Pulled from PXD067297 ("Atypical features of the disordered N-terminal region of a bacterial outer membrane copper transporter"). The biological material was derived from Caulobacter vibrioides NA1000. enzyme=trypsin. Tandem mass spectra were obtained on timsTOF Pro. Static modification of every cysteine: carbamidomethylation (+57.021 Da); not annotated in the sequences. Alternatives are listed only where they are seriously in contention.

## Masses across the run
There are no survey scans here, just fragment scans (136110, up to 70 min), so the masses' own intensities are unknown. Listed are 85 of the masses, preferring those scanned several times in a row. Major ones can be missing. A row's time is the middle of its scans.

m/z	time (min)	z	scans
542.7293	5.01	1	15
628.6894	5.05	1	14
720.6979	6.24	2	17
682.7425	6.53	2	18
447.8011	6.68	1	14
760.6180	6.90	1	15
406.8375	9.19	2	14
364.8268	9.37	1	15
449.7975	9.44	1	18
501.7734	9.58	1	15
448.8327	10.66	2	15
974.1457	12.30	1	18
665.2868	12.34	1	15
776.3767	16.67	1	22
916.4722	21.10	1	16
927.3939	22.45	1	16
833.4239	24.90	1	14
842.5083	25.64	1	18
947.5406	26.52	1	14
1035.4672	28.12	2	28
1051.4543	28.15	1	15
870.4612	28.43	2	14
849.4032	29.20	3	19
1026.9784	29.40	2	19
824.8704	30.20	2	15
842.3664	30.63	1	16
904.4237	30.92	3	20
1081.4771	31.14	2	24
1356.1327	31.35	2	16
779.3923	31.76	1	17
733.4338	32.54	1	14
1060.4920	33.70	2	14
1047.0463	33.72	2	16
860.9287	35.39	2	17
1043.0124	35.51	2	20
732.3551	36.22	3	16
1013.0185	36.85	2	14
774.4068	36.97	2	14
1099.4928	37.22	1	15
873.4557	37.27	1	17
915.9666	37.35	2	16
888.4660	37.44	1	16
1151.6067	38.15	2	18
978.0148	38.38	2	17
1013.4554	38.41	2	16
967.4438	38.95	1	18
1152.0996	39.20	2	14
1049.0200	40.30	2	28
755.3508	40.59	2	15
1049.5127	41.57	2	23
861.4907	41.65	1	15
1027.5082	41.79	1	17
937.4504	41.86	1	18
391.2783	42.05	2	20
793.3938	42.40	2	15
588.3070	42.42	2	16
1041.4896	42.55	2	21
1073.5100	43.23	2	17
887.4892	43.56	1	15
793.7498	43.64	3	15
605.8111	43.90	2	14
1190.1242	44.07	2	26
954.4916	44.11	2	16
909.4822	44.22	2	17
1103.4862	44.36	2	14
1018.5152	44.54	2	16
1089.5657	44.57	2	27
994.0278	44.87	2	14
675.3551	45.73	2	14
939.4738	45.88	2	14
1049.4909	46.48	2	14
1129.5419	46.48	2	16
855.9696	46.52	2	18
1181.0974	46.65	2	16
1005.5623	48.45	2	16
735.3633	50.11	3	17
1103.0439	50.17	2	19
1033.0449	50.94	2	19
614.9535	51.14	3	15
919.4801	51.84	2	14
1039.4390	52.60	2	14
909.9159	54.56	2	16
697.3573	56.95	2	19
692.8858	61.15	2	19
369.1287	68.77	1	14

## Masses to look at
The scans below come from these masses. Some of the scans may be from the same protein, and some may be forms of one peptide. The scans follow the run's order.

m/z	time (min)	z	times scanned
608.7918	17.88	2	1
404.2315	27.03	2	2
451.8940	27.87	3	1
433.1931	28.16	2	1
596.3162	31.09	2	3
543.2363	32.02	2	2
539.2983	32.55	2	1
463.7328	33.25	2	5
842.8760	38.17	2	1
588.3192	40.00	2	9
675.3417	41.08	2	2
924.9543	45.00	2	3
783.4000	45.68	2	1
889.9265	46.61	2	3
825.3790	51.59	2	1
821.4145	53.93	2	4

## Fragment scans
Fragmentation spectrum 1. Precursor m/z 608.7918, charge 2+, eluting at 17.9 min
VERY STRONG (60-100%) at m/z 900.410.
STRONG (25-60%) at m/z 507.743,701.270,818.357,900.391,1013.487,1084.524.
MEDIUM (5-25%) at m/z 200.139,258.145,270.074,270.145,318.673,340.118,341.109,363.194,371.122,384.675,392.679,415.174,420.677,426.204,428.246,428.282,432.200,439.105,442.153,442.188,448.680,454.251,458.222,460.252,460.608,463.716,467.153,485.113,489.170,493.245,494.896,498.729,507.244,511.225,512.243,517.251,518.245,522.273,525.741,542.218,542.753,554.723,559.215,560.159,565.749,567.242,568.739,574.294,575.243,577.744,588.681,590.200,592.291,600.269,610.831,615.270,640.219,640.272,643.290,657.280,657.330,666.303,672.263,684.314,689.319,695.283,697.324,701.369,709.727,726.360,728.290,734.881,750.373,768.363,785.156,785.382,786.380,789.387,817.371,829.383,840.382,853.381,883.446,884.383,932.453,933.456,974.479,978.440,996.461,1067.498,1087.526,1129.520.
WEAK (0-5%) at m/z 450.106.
Putative IDs:
1. AKLDDNQDLAN - 99%
Assigned peaks: b(8) at 900.410, b(9) at 1013.487, b(10) at 1084.524, b(9)++ iso1 at 507.743, b(9)++ at 507.244, b(7)-NH3 at 768.363, b(9)-NH3 at 996.461, b(4) at 428.246, b(8)-NH3++ at 442.188, p-NH3++ at 600.269, y(6)-NH3 at 657.280, b(10)-NH3 at 1067.498, y(4)-NH3 at 415.174, b(2) at 200.139, b(7)-NH3++ at 384.675, b(9)-NH3++ at 498.729, b(6) at 657.330, b(7) at 785.382, y(4) at 432.200

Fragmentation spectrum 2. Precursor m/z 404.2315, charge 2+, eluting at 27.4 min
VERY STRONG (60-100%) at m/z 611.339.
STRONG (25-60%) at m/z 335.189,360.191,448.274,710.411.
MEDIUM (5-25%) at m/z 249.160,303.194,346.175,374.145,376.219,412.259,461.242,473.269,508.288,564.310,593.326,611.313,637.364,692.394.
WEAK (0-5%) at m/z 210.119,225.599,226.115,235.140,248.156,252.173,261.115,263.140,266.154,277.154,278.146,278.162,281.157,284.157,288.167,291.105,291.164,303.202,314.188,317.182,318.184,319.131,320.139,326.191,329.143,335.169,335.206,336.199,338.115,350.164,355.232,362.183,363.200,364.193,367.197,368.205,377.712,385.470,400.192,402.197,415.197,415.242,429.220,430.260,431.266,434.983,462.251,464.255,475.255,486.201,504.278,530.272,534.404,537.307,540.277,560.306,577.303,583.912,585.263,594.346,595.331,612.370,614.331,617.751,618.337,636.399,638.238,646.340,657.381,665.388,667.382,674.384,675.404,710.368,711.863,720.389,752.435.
Putative IDs:
1. PVYLSTK - 98%
Assigned peaks: y(5) at 611.339, y(4) at 448.274, y(3) at 335.189, y(6) at 710.411, b(3) at 360.191, int(YL-CO) at 249.160, int(VYL) at 376.219, y(5)-H2O at 593.326, y(6)-H2O at 692.394, b(4) at 473.269, b(5) at 560.306, y(2) at 248.156, int(VY) at 263.140, y(4)-H2O at 430.260, y(3)-H2O at 317.182, int(YL) at 277.154

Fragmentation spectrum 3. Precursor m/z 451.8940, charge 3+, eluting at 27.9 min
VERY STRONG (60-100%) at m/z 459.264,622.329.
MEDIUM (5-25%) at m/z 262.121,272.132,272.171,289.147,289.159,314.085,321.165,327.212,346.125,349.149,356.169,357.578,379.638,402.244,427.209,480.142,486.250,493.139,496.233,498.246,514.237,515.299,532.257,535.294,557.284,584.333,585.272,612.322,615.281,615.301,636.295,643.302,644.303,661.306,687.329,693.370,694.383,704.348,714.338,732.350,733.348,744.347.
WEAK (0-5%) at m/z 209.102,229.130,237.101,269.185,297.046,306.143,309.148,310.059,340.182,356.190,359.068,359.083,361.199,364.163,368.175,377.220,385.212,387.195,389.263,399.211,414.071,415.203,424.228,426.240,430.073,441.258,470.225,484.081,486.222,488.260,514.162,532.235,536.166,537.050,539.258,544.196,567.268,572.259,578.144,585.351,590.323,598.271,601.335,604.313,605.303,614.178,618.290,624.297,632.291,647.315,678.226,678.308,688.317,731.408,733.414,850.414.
Putative IDs:
1. FAHASFAYGLNR - 99%
Assigned peaks: y(4) at 459.264, y(5) at 622.329, y(2)-NH3 at 272.132, b(6) at 661.306, b(5) at 514.237, b(5)-H2O at 496.233, y(3) at 402.244, b(4) at 427.209, y(2) at 289.159, b(7) at 732.350, b(3) at 356.169, b(7)-H2O at 714.338, a(7) at 704.348, b(6)-H2O at 643.302, y(6) at 693.370, y(5)-NH3 at 605.303, int(AH) at 209.102, y(4)-H2O at 441.258, y(3)-NH3 at 385.212, int(ASF) at 306.143, a(4) at 399.211

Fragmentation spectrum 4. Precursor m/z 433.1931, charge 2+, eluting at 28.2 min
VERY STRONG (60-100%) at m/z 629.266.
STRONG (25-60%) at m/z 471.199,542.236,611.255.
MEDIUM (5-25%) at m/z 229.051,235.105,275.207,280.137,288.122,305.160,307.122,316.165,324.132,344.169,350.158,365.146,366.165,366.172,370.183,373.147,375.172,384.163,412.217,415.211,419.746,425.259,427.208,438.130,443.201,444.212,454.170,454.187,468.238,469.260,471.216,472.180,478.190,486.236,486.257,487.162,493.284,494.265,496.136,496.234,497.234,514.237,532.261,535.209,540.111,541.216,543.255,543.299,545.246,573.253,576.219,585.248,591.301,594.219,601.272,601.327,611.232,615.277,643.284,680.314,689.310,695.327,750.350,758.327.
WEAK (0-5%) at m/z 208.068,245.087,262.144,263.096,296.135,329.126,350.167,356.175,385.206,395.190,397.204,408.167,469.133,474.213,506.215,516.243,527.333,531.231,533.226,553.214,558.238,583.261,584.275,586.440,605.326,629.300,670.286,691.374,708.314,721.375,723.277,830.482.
Putative IDs:
1. DFAHASFA - 98%
Assigned peaks: b(6) at 629.266, b(6)-H2O at 611.255, b(5) at 542.236, b(4) at 471.199, a(6) at 601.272, y(5)-H2O at 514.237, a(4) at 443.201, a(2) at 235.105, y(7) at 750.350, int(FAHA) at 427.208, b(7)-H2O at 758.327, y(5) at 532.261, y(4) at 395.190, int(HAS) at 296.135

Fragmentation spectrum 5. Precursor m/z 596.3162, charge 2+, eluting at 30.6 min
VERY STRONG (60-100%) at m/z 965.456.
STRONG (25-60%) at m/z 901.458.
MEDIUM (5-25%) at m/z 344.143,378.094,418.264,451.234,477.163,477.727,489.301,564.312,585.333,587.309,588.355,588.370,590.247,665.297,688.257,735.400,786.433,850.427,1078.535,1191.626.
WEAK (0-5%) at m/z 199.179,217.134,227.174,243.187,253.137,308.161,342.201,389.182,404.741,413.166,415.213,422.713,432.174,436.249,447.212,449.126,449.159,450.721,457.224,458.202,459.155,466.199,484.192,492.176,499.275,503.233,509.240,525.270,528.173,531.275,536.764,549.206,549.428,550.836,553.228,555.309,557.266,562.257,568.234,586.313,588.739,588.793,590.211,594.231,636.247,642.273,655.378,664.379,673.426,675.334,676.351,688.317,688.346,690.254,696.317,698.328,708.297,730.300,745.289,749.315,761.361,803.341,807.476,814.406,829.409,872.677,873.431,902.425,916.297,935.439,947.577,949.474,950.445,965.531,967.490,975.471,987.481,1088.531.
Putative IDs:
1. LIDDM[Oxidation]VASALK - 99%
Assigned peaks: y(9) at 965.456, y(9)-CH4SO at 901.458, y(10) at 1078.535, p at 1191.626, y(8) at 850.427, y(5) at 489.301, y(8)-CH4SO at 786.433, y(7) at 735.400, y(6) at 588.370, int(DDM[Oxidation]V) at 477.163, p-CH4SO++ at 564.312, int(IDD) at 344.143, int(DDM[Oxidation]) at 378.094, y(4) at 418.264, p-H2O++ at 587.309, b(2) at 227.174, b(4) at 457.224, a(2) at 199.179, b(3) at 342.201

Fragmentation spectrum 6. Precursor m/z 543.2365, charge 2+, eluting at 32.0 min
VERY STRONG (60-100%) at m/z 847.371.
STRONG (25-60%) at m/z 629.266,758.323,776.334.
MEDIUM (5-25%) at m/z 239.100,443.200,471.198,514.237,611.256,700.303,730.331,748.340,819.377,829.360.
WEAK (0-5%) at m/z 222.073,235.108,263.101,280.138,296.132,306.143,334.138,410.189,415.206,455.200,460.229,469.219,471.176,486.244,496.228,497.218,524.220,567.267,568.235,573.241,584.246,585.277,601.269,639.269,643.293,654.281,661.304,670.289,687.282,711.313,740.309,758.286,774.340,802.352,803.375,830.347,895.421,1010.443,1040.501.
Putative IDs:
1. DFAHASFAYG - 99%
Assigned peaks: b(8) at 847.371, b(7)-H2O at 758.323, b(7) at 776.334, b(6) at 629.266, b(4) at 471.198, b(6)-H2O at 611.256, a(7) at 748.340, y(2) at 239.100, a(8) at 819.377, a(4) at 443.200, b(8)-H2O at 829.360, a(6) at 601.269, a(2) at 235.108, b(5)-H2O at 524.220, int(AHA) at 280.138, b(3) at 334.138, b(9) at 1010.443, b(2) at 263.101, a(3) at 306.143

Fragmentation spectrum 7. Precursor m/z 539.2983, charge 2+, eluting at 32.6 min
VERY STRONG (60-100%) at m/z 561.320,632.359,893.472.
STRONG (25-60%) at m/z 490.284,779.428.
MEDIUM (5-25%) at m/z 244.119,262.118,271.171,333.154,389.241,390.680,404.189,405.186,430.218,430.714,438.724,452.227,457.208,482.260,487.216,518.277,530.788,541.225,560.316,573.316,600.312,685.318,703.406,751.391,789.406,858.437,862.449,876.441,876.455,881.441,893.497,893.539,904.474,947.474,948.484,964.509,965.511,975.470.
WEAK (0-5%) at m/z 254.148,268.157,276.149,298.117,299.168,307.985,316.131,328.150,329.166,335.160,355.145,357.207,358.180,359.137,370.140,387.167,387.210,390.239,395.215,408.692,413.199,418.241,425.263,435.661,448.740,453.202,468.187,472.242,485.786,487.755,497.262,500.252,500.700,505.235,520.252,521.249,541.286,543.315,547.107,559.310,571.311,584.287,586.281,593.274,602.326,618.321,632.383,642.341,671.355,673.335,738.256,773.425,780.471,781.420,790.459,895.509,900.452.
Putative IDs:
1. LANFAATLEK - 99%
Assigned peaks: y(6) at 632.359, y(8) at 893.472, y(5) at 561.320, y(7) at 779.428, y(4) at 490.284, y(8)-NH3 at 876.441, y(9) iso1 at 965.511, y(9) at 964.509, int(ANF) at 333.154, p-NH3++ at 530.788, y(9)-NH3 iso1 at 948.484, y(9)-NH3 at 947.474, y(3) at 389.241, y(8)-NH3++ at 438.724, int(NF) at 262.118, int(ANFA) at 404.189, y(5)-H2O at 543.315, b(3) at 299.168, b(5)-NH3 at 500.252, b(7)-H2O at 671.355

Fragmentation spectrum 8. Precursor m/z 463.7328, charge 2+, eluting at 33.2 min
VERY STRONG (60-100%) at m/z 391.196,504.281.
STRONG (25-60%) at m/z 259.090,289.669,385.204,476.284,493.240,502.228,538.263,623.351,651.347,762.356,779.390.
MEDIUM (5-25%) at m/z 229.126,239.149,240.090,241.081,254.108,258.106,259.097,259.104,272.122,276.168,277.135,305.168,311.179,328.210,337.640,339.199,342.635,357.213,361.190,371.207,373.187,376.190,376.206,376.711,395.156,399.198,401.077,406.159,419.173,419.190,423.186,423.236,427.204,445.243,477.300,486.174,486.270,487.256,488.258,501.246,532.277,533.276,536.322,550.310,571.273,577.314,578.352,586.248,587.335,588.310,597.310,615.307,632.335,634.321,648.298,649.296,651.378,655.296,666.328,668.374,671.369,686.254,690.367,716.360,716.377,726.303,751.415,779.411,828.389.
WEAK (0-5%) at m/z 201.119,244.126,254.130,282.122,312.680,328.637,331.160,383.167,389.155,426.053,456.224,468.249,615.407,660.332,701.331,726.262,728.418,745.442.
Putative IDs:
1. FKDIFQE - 98%
Assigned peaks: b(4) at 504.281, b(3) at 391.196, a(4) at 476.284, b(5) at 651.347, y(2)-NH3 at 259.090, a(5) at 623.351, y(6) at 779.390, y(2)-H2O at 258.106, int(KDI) at 357.213, y(3)-NH3 at 406.159, b(6) at 779.411, b(3)-H2O at 373.187, y(3) at 423.186, b(4)-H2O at 486.270, b(2) at 276.168, a(6) at 751.415, b(4)-NH3 at 487.256, b(5)-NH3 at 634.321

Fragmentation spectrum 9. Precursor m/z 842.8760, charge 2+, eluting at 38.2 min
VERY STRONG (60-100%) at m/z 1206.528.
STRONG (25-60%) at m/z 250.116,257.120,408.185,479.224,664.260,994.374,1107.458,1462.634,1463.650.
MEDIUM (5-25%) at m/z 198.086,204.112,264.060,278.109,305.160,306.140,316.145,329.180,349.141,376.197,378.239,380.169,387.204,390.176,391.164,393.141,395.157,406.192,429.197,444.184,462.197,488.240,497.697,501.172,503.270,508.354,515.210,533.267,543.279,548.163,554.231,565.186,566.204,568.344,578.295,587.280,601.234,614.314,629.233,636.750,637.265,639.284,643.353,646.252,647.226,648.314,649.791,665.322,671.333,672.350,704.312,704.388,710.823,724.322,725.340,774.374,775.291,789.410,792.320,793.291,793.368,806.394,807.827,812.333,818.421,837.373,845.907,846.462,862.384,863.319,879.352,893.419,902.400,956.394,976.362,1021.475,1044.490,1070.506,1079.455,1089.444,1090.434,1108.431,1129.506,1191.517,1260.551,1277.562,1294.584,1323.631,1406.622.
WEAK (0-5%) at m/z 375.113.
Putative IDs:
1. NYDGDVQSDIVAQGFG - 99%
Assigned peaks: b(11) at 1206.528, y(4) at 408.185, y(5) at 479.224, b(14) iso1 at 1463.650, b(14) at 1462.634, b(10) at 1107.458, a(2) at 250.116, b(6) at 664.260, b(9) at 994.374, b(7)-NH3 at 775.291, b(7) at 792.320, b(12) at 1277.562, b(5) at 565.186, b(2) at 278.109, y(6) at 578.295, b(10)-NH3 at 1090.434, y(10) at 1021.475, b(10)-H2O at 1089.444, b(3) at 393.141, b(8) at 879.352, y(4)-NH3 at 391.164, b(5)-NH3 at 548.163, b(12)-NH3 at 1260.551, y(8) at 806.394, b(6)-H2O at 646.252, y(4)-H2O at 390.176, y(5)-NH3 at 462.197, y(9) at 893.419, b(6)-NH3 at 647.226, b(9)-H2O at 976.362

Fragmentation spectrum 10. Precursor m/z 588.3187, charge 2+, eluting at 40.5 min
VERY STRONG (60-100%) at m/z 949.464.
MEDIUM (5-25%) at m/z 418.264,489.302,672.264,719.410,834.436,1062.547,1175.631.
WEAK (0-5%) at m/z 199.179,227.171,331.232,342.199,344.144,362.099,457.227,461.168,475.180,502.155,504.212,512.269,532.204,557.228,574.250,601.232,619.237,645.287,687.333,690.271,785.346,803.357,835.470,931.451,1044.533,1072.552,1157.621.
Compared with scan 5, this peptide measures about 15.99 Da lighter. Recurring here: that scan's b(2), b(3), b(4), y(4) and y(5). Moved by the same mass: scan 5's y(7) to 719.410, y(8) to 834.436, y(9) to 949.464, y(10) to 1062.547.
Putative IDs:
1. LIDDMVASALK - 99%
Assigned peaks: y(9) at 949.464, y(8) at 834.436, y(7) at 719.410, y(10) at 1062.547, y(5) at 489.302, y(4) at 418.264, p at 1175.631, b(4) at 457.227, y(9)-H2O at 931.451, b(3) at 342.199, int(DDMV) at 461.168, y(3) at 331.232, int(DDM) at 362.099, int(IDD) at 344.144, a(2) at 199.179, b(6) at 687.333, y(10)-H2O at 1044.533, b(2) at 227.171

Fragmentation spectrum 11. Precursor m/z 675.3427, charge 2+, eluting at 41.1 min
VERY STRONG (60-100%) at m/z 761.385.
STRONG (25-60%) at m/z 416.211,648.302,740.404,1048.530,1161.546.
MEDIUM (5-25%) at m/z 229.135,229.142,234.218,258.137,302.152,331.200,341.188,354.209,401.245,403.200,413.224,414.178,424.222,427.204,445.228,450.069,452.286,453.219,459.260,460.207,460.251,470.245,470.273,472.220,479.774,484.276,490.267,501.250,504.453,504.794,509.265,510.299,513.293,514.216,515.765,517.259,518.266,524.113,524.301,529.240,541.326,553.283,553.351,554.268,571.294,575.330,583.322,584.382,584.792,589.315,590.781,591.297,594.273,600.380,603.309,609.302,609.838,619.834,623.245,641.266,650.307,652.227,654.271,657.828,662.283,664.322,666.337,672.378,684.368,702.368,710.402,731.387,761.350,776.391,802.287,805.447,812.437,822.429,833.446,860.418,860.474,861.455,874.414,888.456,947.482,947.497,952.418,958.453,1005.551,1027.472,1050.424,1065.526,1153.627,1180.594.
Putative IDs:
1. GLMTSVLMTPDGK - 99%
Assigned peaks: y(7) at 761.385, y(6) at 648.302, y(4) at 416.211, y(10) at 1048.530, p-H2O++ at 666.337, b(4) at 403.200, b(6)-H2O at 571.294, b(5)-H2O at 472.220, b(7)-H2O at 684.368, y(9) at 947.482, y(5) at 517.259, b(3) at 302.152, y(10)-H2O++ at 515.765

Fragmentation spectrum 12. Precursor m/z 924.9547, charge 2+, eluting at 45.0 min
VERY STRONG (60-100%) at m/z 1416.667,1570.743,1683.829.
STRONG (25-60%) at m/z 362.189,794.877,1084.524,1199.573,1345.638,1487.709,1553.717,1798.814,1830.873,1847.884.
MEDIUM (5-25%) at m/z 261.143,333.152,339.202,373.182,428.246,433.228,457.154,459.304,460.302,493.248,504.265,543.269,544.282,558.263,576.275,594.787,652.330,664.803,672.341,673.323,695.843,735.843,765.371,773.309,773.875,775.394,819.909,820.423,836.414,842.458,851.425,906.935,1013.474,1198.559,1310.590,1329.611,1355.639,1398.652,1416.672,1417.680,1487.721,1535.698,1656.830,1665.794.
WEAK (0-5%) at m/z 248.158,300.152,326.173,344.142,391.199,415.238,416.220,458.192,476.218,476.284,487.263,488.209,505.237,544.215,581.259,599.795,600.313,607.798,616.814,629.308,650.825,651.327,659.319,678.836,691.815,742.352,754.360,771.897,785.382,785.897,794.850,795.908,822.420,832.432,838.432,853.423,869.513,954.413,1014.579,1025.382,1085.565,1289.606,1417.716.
Relative to scan 1, the neutral mass is about 632.33 Da heavier. The peaks in common include scan 1's b(4), b(7), b(9) and b(10).
Putative IDs:
1. AKLDDNQDLANFAATLE - 99%
Assigned peaks: b(15)-H2O at 1570.743, b(16)-H2O at 1683.829, b(15)++ at 794.877, b(14) at 1487.709, b(10) at 1084.524, y(3) at 362.189, b(12) at 1345.638, b(13)-H2O at 1398.652, b(12)++ at 673.323, y(5) at 504.265, b(9) at 1013.474, y(7) at 765.371, b(11) at 1198.559, y(4) at 433.228, b(4) at 428.246, b(14)-NH3++ at 735.843, b(12)-NH3++ at 664.803, b(16)++ at 851.425, y(8) at 836.414, int(ANF) at 333.152, b(13) iso1 at 1417.680, y(2) at 261.143, b(5) at 543.269, b(13) at 1416.672, y(12)-NH3 at 1289.606, y(6) at 651.327, int(DLA) at 300.152, b(11)++ at 599.795, int(LDD) at 344.142, int(FAAT) at 391.199, b(7) at 785.382

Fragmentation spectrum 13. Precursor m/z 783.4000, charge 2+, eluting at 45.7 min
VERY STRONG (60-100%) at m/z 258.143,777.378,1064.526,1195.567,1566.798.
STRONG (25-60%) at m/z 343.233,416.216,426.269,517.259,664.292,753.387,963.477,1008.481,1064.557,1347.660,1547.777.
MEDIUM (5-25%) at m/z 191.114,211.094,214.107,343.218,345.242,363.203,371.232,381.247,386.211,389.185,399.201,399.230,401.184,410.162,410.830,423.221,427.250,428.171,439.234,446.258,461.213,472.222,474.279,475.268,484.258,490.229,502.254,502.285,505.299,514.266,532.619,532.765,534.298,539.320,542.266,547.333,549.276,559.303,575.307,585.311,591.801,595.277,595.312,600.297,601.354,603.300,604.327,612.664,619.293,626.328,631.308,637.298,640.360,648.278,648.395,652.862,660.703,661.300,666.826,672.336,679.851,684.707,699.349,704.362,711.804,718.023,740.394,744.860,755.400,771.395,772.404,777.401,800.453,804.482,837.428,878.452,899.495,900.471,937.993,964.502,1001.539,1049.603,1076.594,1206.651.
Putative IDs:
1. SLGLMTSVLM[Oxidation]TPDGK - 99%
Assigned peaks: y(7) at 777.378, y(10) at 1064.526, b(3) at 258.143, y(11) at 1195.567, y(5) at 517.259, y(6) at 664.292, y(9) at 963.477, y(4) at 416.216, y(13)-H2O at 1347.660, a(4) at 343.233, b(4) at 371.232, b(7)-H2O at 672.336, y(6)-CH4SO at 600.297, y(10)++ at 532.765, b(6)-H2O at 585.311, b(8)-H2O at 771.395, b(5)-H2O at 484.258

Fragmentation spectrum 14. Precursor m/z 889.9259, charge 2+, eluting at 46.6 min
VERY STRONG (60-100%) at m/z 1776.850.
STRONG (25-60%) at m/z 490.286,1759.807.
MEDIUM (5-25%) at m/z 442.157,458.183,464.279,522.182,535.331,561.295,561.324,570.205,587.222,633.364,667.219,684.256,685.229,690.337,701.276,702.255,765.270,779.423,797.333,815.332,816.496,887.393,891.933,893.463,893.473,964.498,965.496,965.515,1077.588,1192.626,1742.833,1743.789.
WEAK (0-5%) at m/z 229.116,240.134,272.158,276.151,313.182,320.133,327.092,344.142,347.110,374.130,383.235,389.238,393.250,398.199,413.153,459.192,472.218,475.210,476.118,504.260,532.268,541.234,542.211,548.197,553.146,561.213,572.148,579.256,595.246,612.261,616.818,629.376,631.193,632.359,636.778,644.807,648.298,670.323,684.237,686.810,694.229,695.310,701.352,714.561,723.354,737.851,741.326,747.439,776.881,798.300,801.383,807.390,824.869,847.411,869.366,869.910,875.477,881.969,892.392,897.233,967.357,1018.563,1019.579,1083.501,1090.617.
Compared with scan 7, this peptide measures about 701.26 Da heavier. Shared peaks include scan 7's y(3), y(4), y(5), y(6), y(7), y(8) and y(9).
Putative IDs:
1. LDDNQ[Deamidated]DLANFAATLEK - 95%
Assigned peaks: y(4) at 490.286, b(6) at 702.255, y(7) at 779.423, b(5) at 587.222, y(11) at 1192.626, y(9) iso1 at 965.496, b(7)-H2O at 797.333, y(9) at 964.498, y(5) at 561.324, b(6)-NH3 at 685.229, y(10) at 1077.588, b(7) at 815.332, y(8) at 893.473, b(5)-NH3 at 570.205, b(4) at 458.183, b(6)-H2O at 684.256, b(7)-NH3 at 798.300, y(2) at 276.151, y(6) at 632.359, y(15)-NH3++ at 824.869, y(3) at 389.238, y(8)-H2O at 875.477, b(8)-NH3 at 869.366, b(2) at 229.116, b(3) at 344.142

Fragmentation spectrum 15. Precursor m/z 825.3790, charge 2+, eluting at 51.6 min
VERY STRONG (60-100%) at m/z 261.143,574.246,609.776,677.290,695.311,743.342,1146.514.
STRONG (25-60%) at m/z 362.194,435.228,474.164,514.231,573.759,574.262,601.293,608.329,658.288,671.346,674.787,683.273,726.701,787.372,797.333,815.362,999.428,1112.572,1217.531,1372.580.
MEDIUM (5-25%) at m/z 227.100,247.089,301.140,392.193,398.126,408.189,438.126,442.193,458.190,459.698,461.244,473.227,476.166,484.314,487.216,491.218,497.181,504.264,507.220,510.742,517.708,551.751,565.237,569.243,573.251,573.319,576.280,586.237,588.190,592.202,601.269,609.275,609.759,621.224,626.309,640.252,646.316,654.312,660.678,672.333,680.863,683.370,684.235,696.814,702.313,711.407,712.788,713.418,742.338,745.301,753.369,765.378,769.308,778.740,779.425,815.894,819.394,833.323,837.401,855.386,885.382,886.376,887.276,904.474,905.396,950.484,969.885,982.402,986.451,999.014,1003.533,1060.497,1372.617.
Compared with scan 12, this peptide measures about 199.15 Da lighter. The peaks in common include scan 12's y(2), y(3), y(5) and y(7). Shifted by that mass: scan 12's b(7) to 586.237 (b(5) here), b(10) to 885.382 (b(8) here), b(11) to 999.428 (b(9) here), b(13) to 1217.531 (b(11) here).
Putative IDs:
1. LDDNQDLANFAATLE - 99%
Assigned peaks: y(2) at 261.143, b(10) at 1146.514, b(7)-NH3 at 797.333, b(9) at 999.428, b(11) at 1217.531, y(3) at 362.194, b(6)-H2O at 683.273, b(5) at 586.237, y(7) at 765.378, b(6)-NH3 at 684.235, b(9)-NH3 at 982.402, b(8) at 885.382, b(13)-NH3 at 1372.617, b(4) at 458.190, y(5) at 504.264, y(8)-NH3 at 819.394

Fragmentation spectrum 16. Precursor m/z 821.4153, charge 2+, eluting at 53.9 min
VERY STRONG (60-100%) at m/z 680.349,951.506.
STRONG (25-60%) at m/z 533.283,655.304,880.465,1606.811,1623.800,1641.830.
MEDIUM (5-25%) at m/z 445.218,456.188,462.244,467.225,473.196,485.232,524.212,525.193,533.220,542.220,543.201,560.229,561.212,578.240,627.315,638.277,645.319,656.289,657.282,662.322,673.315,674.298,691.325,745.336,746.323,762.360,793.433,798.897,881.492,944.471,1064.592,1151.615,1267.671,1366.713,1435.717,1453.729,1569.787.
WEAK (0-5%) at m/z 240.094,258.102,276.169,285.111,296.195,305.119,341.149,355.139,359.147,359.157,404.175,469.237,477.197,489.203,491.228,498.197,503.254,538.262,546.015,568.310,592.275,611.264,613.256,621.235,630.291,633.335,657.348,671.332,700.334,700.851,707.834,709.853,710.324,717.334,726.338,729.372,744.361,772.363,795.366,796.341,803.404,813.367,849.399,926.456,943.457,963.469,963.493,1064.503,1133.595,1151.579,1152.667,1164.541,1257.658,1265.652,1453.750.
Putative IDs:
1. STSTNSIASIFAWTR - 99%
Assigned peaks: y(8) at 951.506, y(5) at 680.349, y(7) at 880.465, p at 1641.830, y(4) at 533.283, y(3) at 462.244, b(7)-H2O at 673.315, y(9) at 1064.592, b(6) at 578.240, y(10) at 1151.615, y(6) at 793.433, b(6)-NH3 at 561.212, y(12) at 1366.713, b(7) at 691.325, b(6)-H2O at 560.229, b(10)-H2O at 944.471, y(13)-H2O at 1435.717, b(5)-H2O at 473.196, b(8) at 762.360, b(8)-NH3 at 745.336, y(3)-NH3 at 445.218, b(7)-NH3 at 674.298, y(10)-H2O at 1133.595, b(8)-H2O at 744.361, b(4)-H2O at 359.157, y(11)++ at 633.335, y(11) at 1265.652, y(13) at 1453.750, y(2) at 276.169, int(TSTN) at 404.175, b(9) at 849.399

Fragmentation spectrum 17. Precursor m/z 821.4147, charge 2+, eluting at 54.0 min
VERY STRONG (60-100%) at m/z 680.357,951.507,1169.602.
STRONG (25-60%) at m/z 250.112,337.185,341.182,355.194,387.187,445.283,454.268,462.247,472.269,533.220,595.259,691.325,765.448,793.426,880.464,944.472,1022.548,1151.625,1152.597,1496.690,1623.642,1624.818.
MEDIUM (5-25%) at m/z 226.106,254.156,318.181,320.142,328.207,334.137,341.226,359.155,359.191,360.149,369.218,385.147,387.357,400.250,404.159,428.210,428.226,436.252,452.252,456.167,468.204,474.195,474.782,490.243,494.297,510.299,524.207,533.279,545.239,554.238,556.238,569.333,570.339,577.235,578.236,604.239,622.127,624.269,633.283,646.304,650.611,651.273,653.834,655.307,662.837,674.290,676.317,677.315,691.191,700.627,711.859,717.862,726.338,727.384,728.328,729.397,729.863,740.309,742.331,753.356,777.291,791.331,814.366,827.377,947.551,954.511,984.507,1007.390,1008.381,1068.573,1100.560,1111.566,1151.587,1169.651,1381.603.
Same precursor as scan 16 and at about the same time. The peaks in common include scan 16's b(7), y(3), y(4), y(5), y(6), y(7), y(8) and y(10).
Putative IDs:
1. STSTNSIASIFAWTR - 99%
Assigned peaks: y(8) at 951.507, y(5) at 680.357, b(10)-H2O at 944.472, y(10) at 1151.625, y(6) at 793.426, y(7) at 880.464, b(7) at 691.325, y(3) at 462.247, b(6) at 578.236, y(4) at 533.279, int(SIAS) at 359.191, b(7)-NH3 at 674.290, b(4)-H2O at 359.155, y(13)++ at 727.384

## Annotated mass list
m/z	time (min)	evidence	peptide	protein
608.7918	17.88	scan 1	AKLDDNQDLAN	Isocitrate dehydrogenase [NADP] (A0A0H3C9I5)
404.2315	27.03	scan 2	PVYLSTK	Isocitrate dehydrogenase [NADP] (A0A0H3C9I5)
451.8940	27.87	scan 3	FAHASFAYGLNR	Isocitrate dehydrogenase [NADP] (A0A0H3C9I5)
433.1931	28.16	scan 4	DFAHASFA	Isocitrate dehydrogenase [NADP] (A0A0H3C9I5)
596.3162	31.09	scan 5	LIDDM[Oxidation]VASALK	Isocitrate dehydrogenase [NADP] (A0A0H3C9I5)
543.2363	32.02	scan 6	DFAHASFAYG	Isocitrate dehydrogenase [NADP] (A0A0H3C9I5)
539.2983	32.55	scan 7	LANFAATLEK	Isocitrate dehydrogenase [NADP] (A0A0H3C9I5)
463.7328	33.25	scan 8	FKDIFQE	Isocitrate dehydrogenase [NADP] (A0A0H3C9I5)
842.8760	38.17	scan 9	NYDGDVQSDIVAQGFG	Isocitrate dehydrogenase [NADP] (A0A0H3C9I5)
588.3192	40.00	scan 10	LIDDMVASALK	Isocitrate dehydrogenase [NADP] (A0A0H3C9I5)
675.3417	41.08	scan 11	GLMTSVLMTPDGK	Isocitrate dehydrogenase [NADP] (A0A0H3C9I5)
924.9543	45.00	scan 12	AKLDDNQDLANFAATLE	Isocitrate dehydrogenase [NADP] (A0A0H3C9I5)
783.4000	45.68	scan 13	SLGLMTSVLM[Oxidation]TPDGK	Isocitrate dehydrogenase [NADP] (A0A0H3C9I5)
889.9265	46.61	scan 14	LDDNQ[Deamidated]DLANFAATLEK	Isocitrate dehydrogenase [NADP] (A0A0H3C9I5)
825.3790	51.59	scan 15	LDDNQDLANFAATLE	Isocitrate dehydrogenase [NADP] (A0A0H3C9I5)
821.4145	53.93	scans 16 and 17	STSTNSIASIFAWTR	Isocitrate dehydrogenase [NADP] (A0A0H3C9I5)

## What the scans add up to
- Scans 1, 2, 3, 4, 5, 6, 7, 8, 9, 10, 11, 12, 13, 14, 15, 16 and 17: 15 peptides of Isocitrate dehydrogenase [NADP] (CCNA_02607, A0A0H3C9I5). These scans cover residues 189-201, 204-210, 221-227, 248-258, 269-299, 322-336 and 342-359 of its 403 residues.